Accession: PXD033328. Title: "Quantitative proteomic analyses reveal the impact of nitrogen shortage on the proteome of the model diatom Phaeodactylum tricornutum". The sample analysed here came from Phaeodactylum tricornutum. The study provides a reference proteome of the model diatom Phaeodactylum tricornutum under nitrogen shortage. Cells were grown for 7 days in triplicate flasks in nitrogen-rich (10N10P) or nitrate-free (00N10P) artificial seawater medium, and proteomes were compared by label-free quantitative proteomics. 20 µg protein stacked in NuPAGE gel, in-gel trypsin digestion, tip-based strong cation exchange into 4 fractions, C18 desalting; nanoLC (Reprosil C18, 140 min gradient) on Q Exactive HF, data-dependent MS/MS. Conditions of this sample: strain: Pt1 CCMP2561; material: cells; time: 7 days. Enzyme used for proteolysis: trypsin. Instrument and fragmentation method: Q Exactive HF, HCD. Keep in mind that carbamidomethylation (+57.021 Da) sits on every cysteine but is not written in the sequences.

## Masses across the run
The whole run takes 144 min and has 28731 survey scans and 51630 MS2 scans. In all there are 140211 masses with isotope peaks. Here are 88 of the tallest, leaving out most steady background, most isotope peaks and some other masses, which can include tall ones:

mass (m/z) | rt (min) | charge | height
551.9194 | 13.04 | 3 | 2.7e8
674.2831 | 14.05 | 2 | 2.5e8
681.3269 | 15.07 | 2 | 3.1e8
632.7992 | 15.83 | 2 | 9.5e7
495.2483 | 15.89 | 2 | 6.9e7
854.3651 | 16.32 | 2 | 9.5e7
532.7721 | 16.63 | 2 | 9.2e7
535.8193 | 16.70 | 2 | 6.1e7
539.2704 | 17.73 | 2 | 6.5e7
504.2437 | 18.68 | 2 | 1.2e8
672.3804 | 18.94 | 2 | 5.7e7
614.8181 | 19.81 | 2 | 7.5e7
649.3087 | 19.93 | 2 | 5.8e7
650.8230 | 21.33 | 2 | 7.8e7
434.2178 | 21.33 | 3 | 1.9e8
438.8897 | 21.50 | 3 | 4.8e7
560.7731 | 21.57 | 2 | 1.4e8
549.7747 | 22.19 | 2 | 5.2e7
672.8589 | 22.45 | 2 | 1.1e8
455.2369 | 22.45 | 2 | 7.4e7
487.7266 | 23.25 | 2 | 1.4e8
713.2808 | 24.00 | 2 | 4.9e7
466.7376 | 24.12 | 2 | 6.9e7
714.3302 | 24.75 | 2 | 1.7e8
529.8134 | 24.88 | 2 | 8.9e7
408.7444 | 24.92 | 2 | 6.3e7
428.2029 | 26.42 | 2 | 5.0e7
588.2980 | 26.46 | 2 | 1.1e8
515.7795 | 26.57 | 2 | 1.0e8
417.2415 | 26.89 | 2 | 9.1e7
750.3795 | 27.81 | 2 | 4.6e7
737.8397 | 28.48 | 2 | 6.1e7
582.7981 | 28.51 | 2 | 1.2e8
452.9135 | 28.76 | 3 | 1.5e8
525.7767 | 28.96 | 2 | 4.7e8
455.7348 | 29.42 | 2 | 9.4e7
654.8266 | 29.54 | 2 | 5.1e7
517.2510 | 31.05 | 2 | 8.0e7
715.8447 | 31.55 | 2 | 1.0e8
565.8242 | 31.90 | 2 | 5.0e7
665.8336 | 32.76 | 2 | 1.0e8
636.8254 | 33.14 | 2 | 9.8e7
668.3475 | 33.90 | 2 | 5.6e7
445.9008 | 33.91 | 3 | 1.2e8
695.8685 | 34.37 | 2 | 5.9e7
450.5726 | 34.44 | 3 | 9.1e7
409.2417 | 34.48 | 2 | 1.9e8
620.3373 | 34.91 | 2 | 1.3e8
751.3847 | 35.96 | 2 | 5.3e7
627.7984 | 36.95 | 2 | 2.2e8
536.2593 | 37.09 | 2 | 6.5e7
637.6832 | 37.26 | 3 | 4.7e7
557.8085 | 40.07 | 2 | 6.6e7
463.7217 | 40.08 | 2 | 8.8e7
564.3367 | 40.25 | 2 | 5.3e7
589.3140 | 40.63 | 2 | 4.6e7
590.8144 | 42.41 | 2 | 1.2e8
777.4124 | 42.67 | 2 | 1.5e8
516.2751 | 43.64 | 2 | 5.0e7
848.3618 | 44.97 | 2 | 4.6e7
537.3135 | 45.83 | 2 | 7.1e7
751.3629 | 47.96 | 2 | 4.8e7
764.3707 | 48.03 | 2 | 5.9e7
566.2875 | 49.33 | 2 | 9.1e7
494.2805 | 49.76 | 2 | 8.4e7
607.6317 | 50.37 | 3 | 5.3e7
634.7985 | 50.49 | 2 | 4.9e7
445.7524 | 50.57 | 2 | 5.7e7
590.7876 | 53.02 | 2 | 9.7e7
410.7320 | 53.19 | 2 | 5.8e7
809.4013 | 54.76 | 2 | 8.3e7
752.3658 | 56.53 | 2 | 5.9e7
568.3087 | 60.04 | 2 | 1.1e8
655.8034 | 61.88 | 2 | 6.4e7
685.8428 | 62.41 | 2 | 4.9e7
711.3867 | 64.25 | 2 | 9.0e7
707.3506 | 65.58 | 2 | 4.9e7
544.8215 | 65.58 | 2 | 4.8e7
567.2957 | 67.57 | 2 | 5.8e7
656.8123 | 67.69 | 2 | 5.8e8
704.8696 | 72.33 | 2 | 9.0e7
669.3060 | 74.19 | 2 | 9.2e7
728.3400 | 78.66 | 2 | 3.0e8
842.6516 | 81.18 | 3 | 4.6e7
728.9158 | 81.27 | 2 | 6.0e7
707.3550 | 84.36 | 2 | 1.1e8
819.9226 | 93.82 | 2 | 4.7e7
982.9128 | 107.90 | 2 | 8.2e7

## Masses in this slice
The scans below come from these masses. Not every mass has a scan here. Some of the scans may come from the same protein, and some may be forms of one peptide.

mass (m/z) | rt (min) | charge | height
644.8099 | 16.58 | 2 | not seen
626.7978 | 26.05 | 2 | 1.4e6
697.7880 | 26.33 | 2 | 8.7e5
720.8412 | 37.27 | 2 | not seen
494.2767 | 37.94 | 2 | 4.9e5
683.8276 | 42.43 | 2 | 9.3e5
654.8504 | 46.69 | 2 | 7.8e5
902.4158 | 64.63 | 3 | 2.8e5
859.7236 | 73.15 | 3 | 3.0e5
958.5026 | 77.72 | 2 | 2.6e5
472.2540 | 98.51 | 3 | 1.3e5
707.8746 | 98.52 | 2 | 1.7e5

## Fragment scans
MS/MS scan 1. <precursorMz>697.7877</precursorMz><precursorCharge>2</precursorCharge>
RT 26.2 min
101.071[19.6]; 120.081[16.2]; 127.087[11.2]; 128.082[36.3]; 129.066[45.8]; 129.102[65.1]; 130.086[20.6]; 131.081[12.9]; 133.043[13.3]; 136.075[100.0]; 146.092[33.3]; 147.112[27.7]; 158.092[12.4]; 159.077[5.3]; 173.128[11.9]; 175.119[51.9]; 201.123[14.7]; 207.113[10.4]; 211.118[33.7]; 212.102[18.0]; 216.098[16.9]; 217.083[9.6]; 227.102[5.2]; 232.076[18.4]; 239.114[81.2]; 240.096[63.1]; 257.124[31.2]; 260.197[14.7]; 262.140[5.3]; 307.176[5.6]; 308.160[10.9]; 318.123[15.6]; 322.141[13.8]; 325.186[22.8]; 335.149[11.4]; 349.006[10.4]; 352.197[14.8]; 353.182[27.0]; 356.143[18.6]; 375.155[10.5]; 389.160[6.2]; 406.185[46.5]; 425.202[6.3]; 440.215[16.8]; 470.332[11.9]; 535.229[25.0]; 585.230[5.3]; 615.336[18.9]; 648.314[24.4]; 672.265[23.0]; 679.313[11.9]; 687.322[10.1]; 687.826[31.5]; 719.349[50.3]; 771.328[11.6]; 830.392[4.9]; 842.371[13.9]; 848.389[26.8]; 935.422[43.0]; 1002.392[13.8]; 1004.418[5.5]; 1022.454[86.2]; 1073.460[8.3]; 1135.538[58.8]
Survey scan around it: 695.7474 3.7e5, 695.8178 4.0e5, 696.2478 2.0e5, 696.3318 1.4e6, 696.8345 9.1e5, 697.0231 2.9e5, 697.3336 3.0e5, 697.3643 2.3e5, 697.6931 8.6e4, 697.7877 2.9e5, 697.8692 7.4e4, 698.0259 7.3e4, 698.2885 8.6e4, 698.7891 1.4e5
Interpretation: SAYACAVSCYDK - 0.99
Annotated peaks:
y1	147.11
y2	262.14
y3	425.20
y4	585.23
y5	672.27
y6	771.33
y7	842.37
y8	1002.39
y9	1073.46
b2	159.08
b3	322.14
y1-H2O	129.10
y1-NH3	130.09
a2	131.08
Imm-C(cam)	133.04
Imm-Y	136.08
Probably mixed in: QQISSEALEACR/2 at m/z 696.33, with y1 175.12, b2 257.12, y2 335.15, y3 406.19, y4 535.23, y5 648.31, y6 719.35, y7 848.39, y8 935.42, y9 1022.45, y10 1135.54

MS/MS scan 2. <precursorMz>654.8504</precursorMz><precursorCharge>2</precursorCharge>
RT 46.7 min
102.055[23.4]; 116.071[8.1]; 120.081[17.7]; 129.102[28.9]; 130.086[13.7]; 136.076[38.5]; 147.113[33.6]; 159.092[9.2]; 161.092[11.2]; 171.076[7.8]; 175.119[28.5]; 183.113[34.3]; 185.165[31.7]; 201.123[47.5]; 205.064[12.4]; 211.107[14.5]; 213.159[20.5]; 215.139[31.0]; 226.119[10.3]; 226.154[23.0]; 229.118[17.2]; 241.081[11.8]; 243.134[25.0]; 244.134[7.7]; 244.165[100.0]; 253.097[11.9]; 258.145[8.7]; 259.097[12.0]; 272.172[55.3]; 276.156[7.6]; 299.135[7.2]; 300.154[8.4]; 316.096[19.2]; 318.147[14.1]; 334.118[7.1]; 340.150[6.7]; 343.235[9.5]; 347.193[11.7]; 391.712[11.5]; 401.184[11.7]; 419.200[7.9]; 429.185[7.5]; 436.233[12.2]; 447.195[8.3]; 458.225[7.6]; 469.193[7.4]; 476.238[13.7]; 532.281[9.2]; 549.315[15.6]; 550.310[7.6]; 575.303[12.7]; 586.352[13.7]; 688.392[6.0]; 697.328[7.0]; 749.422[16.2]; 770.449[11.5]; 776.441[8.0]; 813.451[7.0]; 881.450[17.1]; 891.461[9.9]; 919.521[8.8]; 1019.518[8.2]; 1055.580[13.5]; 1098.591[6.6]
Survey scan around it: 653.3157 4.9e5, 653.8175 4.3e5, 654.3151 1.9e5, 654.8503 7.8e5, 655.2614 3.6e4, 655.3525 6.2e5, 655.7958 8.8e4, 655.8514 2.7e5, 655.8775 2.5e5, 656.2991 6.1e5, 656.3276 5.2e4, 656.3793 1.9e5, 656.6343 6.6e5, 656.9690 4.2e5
Interpretation: IEM[Oxidation]GLYGSVVPK - 0.99
Annotated peaks:
y1	147.11
y2	244.17
y3	343.24
y6	586.35
y7	749.42
y9	919.52
b2	243.13
b4	447.20
y1-H2O	129.10
y1-NH3	130.09
y2-H2O	226.15
b4-H2O	429.19
b11-CH4SO	1098.59
a2	215.14
a4	419.20
int. M[Oxidation]GL	318.15
Imm-E	102.06
Imm-Y	136.08

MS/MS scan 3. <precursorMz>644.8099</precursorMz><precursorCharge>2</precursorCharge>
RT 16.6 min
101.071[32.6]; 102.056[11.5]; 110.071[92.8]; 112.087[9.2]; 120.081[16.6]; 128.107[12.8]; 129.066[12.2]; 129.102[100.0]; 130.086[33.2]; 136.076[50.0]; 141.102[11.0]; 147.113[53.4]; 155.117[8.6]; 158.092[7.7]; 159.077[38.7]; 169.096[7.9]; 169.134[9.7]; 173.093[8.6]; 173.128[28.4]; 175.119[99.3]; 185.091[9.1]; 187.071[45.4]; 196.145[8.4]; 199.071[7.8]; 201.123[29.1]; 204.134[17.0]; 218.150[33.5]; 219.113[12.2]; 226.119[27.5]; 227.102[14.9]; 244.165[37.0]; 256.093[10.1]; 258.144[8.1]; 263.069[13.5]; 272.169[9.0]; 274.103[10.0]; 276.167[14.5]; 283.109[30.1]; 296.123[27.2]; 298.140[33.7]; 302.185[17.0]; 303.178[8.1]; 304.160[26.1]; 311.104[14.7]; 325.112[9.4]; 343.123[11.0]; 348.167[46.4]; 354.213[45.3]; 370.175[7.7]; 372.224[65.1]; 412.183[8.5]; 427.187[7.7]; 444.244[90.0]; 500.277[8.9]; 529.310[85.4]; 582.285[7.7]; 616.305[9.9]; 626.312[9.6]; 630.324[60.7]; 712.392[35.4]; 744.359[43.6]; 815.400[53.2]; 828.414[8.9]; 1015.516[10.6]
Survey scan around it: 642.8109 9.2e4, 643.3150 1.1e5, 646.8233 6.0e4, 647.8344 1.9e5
Interpretation: DASSLANPQETR - 0.99
Annotated peaks:
y1	175.12
y2	276.17
y5	630.32
y6	744.36
y7	815.40
y9	1015.52
b2	187.07
b3	274.10
y1-NH3	158.09
b3-H2O	256.09
b4-H2O	343.12
a2	159.08
Imm-Q	101.07
Imm-E	102.06
Imm-R-NH3	112.09

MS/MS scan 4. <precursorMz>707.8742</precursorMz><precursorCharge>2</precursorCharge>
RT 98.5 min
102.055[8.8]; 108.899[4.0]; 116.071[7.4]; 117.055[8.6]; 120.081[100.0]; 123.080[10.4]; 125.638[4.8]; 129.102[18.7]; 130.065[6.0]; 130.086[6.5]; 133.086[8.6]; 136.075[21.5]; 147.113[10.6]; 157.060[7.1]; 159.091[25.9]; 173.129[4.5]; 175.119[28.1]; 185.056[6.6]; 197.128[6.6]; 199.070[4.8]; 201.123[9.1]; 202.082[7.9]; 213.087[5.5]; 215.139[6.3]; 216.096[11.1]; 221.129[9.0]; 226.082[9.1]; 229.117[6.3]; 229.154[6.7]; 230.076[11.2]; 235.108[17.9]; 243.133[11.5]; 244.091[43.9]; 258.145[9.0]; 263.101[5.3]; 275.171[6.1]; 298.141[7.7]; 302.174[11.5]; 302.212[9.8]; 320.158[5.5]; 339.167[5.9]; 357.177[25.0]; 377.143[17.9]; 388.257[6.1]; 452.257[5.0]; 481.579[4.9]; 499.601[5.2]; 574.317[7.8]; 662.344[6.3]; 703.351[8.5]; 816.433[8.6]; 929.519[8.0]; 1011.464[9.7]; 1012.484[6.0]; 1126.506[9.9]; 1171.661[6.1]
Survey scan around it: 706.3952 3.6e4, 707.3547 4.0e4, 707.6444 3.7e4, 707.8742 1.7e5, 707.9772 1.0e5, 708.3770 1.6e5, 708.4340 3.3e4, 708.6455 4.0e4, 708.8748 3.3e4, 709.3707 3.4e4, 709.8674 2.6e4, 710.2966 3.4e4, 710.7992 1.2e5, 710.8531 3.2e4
Interpretation: NELELLEDALQK - 0.99
Annotated peaks:
y1	147.11
y2	275.17
y3	388.26
y5	574.32
y6	703.35
y7	816.43
y8	929.52
y10	1171.66
b2	244.09
b3	357.18
y1-H2O	129.10
y1-NH3	130.09
y2-NH3	258.15
b2-H2O	226.08
b3-H2O	339.17
a2	216.10
Imm-E	102.06

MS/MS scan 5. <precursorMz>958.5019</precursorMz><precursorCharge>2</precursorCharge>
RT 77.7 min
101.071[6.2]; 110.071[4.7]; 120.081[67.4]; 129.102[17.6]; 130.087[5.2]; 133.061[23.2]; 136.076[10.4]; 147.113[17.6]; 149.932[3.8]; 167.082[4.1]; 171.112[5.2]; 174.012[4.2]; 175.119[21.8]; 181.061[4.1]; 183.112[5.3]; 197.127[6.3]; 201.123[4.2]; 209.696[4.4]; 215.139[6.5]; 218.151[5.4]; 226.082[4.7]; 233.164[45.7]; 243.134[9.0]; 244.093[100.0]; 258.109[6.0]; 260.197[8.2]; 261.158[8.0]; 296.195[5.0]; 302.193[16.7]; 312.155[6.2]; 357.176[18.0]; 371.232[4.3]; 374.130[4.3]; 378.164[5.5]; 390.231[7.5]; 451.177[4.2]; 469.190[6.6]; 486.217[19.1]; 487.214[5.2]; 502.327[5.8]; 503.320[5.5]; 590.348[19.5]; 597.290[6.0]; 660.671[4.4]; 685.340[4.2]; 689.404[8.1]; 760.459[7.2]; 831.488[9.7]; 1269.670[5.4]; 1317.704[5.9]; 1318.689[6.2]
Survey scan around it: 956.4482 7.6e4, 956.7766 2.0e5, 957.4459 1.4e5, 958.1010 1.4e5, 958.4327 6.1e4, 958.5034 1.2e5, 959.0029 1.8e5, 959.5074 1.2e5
Interpretation: DQIELSGNDIAAVSLTAAK - 0.99
Annotated peaks:
y1	147.11
y2	218.15
y4	390.23
y5	503.32
y6	590.35
y8	760.46
y9	831.49
y14	1317.70
b2	244.09
b3	357.18
b4	486.22
y1-H2O	129.10
y1-NH3	130.09
y2-NH3	201.12
b2-H2O	226.08
b4-NH3	469.19
int. SGND	374.13
Imm-Q	101.07

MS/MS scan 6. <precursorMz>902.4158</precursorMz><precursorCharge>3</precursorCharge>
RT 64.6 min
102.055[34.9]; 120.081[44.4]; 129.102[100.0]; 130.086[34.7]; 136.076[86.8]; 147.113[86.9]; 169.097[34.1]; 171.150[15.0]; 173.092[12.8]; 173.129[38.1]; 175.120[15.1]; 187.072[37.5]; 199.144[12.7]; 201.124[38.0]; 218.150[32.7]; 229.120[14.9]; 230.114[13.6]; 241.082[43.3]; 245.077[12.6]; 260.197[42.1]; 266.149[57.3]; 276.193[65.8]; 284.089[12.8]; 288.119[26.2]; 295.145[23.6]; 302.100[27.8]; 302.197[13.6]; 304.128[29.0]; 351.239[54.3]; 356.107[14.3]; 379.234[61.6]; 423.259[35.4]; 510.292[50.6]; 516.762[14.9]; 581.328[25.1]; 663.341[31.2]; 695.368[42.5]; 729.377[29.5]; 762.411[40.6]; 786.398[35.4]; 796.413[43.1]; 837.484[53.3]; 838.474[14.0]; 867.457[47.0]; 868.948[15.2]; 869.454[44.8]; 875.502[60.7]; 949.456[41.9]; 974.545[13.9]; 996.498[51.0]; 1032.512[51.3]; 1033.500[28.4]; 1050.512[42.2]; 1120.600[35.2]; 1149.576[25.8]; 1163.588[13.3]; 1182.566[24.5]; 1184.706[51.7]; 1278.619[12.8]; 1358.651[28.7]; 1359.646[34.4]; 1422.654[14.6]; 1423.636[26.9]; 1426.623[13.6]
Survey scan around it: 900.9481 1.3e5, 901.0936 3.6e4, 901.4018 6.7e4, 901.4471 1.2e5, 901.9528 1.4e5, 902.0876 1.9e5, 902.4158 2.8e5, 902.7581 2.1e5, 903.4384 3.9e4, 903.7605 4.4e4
Interpretation: KVDGESLGYTVEEDGEEATNASYIK as its M+1 isotope - 0.99
Annotated peaks:
y1	147.11
y2	260.20
y3	423.26
y4	510.29
y5	581.33
y6	695.37
y7	796.41
y8	867.46
y9	996.50
y11	1182.57
y13	1426.62
b7	729.38
b8	786.40
b9	949.46
b10	1050.51
b11	1149.58
b12	1278.62
y1-H2O	129.10
y1-NH3	130.09
int. DGE-H2O	284.09
int. DGE	302.10
Imm-E	102.06
Imm-Y	136.08

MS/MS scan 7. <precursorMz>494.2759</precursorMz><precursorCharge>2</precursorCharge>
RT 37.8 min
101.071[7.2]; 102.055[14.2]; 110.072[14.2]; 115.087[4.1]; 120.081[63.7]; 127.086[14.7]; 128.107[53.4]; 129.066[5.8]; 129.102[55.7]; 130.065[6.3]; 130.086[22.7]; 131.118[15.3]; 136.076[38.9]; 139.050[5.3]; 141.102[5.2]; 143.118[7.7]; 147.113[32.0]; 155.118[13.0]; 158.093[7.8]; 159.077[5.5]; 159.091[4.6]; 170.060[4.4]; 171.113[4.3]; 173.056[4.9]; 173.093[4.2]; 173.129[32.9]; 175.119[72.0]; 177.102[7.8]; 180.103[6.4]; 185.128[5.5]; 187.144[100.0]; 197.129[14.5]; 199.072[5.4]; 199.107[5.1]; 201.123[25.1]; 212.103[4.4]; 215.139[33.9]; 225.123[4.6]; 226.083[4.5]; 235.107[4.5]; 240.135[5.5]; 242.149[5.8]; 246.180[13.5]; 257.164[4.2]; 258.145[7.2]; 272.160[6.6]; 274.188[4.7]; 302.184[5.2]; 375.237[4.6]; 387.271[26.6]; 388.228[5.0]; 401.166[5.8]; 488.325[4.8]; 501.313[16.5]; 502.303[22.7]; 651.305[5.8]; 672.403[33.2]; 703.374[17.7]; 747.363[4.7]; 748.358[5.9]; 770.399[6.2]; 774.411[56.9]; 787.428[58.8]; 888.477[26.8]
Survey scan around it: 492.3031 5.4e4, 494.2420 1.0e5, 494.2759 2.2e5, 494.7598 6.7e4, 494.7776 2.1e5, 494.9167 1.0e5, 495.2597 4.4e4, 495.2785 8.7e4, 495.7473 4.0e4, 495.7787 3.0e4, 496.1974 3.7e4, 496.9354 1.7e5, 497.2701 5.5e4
Interpretation: VTDGLDIVR - 0.99
Annotated peaks:
y1	175.12
y2	274.19
y3	387.27
y4	502.30
y6	672.40
y7	787.43
y8	888.48
b2	201.12
y1-NH3	158.09
y2-NH3	257.16
y7-NH3	770.40
a2	173.13
int. DGLD	401.17
Probably mixed in: TLASDLAAAR/2 at m/z 494.77, with b2 215.14, y4 388.23, y5 501.31, y7 703.37, y8 774.41

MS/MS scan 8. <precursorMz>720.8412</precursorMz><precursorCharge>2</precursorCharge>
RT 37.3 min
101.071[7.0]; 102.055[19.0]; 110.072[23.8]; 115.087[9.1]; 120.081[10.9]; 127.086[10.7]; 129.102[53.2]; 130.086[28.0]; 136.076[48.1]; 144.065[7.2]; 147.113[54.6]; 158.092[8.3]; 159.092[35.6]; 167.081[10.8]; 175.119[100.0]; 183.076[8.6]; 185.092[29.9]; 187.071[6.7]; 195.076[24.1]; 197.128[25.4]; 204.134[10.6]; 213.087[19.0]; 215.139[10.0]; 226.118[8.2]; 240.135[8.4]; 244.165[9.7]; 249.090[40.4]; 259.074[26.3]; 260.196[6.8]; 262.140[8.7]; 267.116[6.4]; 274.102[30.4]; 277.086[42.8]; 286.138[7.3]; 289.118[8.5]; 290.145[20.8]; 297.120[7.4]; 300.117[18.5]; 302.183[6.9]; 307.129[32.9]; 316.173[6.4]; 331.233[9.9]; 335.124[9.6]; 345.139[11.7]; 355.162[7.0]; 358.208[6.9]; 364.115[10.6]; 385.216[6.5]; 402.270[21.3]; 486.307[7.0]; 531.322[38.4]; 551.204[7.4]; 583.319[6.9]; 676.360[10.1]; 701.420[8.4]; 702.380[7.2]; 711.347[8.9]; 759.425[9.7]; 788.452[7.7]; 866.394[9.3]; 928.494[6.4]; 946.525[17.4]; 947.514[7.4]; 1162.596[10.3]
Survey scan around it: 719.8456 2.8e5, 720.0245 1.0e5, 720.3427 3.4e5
Interpretation: M[Oxidation]ESEGTSGIEAALK as its M+2 isotope - 0.99
Annotated peaks:
y1	147.11
y2	260.20
y3	331.23
y4	402.27
y5	531.32
y7	701.42
y8	788.45
y10	946.53
y12	1162.60
b2	277.09
b3	364.12
y1-H2O	129.10
y1-NH3	130.09
y10-H2O	928.49
b2-CH4SO	213.09
b2-H2O	259.07
b3-CH4SO	300.12
a2	249.09
int. SEG	274.10
Imm-E	102.06

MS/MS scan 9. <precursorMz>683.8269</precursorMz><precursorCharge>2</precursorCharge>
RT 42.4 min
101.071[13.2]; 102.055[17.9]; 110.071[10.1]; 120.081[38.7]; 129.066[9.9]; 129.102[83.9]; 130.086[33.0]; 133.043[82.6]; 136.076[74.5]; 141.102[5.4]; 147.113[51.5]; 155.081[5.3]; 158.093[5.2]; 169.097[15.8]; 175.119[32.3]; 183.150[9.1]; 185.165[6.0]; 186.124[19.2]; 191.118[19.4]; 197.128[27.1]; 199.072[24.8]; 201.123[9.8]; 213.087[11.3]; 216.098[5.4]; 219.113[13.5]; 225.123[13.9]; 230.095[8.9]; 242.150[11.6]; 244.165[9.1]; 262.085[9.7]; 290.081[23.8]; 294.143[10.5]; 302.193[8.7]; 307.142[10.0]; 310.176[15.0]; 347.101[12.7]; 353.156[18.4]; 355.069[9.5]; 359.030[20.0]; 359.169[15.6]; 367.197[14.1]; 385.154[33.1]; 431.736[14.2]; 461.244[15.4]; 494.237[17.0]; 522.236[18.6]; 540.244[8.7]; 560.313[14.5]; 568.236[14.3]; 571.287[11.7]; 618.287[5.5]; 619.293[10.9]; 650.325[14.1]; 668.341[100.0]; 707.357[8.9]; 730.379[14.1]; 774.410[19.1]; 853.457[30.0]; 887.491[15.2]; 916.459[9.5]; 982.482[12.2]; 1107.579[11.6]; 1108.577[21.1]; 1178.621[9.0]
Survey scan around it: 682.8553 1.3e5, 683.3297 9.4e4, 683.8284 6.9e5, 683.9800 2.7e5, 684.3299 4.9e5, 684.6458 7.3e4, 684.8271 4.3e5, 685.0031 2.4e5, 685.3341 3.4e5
Interpretation: [Gln->pyro-Glu]-QLCEGKPGFGYK - 0.99
Annotated peaks:
y1	147.11
y2	310.18
y3	367.20
y5	571.29
y6	668.34
y8	853.46
b2	225.12
b3	385.15
y1-H2O	129.10
y1-NH3	130.09
a2	197.13
int. CEG	347.10
int. PGFG	359.17
int. PGFGY	522.24
Imm-Q	101.07
Imm-E	102.06
Imm-F	120.08
Imm-C(cam)	133.04
Imm-Y	136.08

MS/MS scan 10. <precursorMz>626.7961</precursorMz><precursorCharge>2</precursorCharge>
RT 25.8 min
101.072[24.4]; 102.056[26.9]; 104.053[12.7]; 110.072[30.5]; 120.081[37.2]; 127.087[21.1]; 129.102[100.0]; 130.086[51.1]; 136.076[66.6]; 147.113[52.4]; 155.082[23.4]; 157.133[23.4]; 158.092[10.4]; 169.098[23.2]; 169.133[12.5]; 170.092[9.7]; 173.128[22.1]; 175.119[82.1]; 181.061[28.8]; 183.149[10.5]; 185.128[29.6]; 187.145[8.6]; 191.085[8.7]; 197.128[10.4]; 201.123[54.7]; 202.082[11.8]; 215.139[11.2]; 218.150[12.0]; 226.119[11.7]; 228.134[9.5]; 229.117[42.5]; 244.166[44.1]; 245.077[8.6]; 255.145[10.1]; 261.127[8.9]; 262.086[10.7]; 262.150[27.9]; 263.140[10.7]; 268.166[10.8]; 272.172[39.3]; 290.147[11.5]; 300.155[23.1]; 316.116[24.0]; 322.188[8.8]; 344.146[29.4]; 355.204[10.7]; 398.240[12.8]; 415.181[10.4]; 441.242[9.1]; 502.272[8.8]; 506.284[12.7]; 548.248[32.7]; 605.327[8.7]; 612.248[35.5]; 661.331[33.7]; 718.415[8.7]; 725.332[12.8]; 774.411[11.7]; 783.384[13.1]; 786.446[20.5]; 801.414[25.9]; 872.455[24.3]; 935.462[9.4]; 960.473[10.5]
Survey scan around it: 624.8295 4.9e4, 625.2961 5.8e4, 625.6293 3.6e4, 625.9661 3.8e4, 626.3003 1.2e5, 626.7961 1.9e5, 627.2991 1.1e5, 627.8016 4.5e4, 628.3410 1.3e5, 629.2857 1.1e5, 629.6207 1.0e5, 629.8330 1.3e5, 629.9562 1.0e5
Interpretation: VEDALISCM[Oxidation]AK - 0.90
Annotated peaks:
y1	147.11
y2	218.15
y5	612.25
y6	725.33
b2	229.12
b3	344.15
b4	415.18
y1-H2O	129.10
y1-NH3	130.09
y5-CH4SO	548.25
y6-CH4SO	661.33
a2	201.12
int. DAL	300.16
int. EDA	316.12
Imm-E	102.06
Imm-M	104.05

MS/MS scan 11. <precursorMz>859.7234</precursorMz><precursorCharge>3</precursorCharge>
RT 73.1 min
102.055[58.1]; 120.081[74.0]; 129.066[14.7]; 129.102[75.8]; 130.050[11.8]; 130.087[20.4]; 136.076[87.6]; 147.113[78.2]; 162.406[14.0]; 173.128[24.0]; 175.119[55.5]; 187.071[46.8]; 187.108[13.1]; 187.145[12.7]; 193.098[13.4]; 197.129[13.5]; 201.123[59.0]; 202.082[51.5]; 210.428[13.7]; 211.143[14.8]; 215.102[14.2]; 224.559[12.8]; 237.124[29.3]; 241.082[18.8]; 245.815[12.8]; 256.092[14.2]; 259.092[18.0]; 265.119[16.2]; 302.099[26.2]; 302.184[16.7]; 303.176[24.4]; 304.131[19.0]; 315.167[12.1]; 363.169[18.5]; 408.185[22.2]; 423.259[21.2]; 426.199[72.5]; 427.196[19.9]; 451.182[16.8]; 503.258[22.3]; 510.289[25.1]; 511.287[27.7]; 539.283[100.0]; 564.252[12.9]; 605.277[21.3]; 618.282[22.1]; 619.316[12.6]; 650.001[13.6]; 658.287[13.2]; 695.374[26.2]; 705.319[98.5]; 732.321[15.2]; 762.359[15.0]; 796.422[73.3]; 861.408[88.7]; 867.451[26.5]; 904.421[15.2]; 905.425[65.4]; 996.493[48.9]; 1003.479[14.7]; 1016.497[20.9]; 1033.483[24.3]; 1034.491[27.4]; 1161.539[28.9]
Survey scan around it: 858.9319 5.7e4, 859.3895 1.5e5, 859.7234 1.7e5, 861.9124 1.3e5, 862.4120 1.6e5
Interpretation: VDGESLGYTVEEDGEEATNASYIK as its M+1 isotope - 0.90
Annotated peaks:
y1	147.11
y3	423.26
y4	510.29
y6	695.37
y7	796.42
y8	867.45
y9	996.49
b2	215.10
y1-H2O	129.10
y1-NH3	130.09
y13-NH3++	705.32
b9-H2O	904.42
b10-H2O	1003.48
a2	187.11
int. DGE	302.10
Imm-E	102.06
Imm-Y	136.08
b9-H2O isotope	905.43

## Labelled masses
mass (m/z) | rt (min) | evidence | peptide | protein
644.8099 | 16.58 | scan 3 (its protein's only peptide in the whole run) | DASSLANPQETR | Peptidase M1 leukotriene A4 hydrolase/aminopeptidase C-terminal domain-containing protein (B7G2U0) (rests on one peptide)
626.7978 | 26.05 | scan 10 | VEDALISCM[Oxidation]AK | Uncharacterized protein (A0A8J9TF80)
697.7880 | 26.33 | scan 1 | SAYACAVSCYDK | Uncharacterized protein (A0A8J9TF80)
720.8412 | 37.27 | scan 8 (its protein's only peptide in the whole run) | M[Oxidation]ESEGTSGIEAALK as its M+2 isotope | Uncharacterized protein (A0A8J9T0K9) (rests on one peptide)
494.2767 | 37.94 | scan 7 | VTDGLDIVR | Peptidyl-prolyl cis-trans isomerase (B7FUK7)
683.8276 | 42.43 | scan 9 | [Gln->pyro-Glu]-QLCEGKPGFGYK | Peptidyl-prolyl cis-trans isomerase (B7FUK7)
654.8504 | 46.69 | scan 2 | IEM[Oxidation]GLYGSVVPK | Peptidyl-prolyl cis-trans isomerase (B7FUK7)
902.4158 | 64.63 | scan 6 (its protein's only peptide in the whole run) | KVDGESLGYTVEEDGEEATNASYIK as its M+1 isotope | Large ribosomal subunit protein uL6 alpha-beta domain-containing protein (B7FUB2) (rests on one peptide)
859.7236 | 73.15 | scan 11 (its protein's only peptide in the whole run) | VDGESLGYTVEEDGEEATNASYIK as its M+1 isotope | Large ribosomal subunit protein uL6 alpha-beta domain-containing protein (B7FUB2) (rests on one peptide)
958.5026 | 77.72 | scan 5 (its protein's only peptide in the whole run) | DQIELSGNDIAAVSLTAAK | Large ribosomal subunit protein uL6 alpha-beta domain-containing protein (B7FUB2) (rests on one peptide)
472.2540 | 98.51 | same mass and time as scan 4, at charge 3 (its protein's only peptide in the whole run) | NELELLEDALQK | Uncharacterized protein (A0A8J9T0K9) (rests on one peptide)
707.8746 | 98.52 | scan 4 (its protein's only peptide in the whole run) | NELELLEDALQK | Uncharacterized protein (A0A8J9T0K9) (rests on one peptide)

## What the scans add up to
- Scans 1 and 10: 2 peptides of Uncharacterized protein (PTTT1_LOCUS7837, A0A8J9TF80). These scans cover residues 39-50 and 158-168 of its 190 residues.
- Scans 2, 7 and 9: 3 peptides of Peptidyl-prolyl cis-trans isomerase (PHATRDRAFT_44585, B7FUK7). These scans cover residues 20-31, 38-49 and 132-140 of its 164 residues.
- Scans 4 and 8: 2 peptides of Uncharacterized protein (PTTT1_LOCUS9590, A0A8J9T0K9). These scans cover residues 103-114 and 172-185 of its 255 residues.
- Scans 5, 6 and 11: 3 peptides of Large ribosomal subunit protein uL6 alpha-beta domain-containing protein (PHATRDRAFT_19025, B7FUB2). These scans cover residues 47-71 and 155-173 of its 205 residues.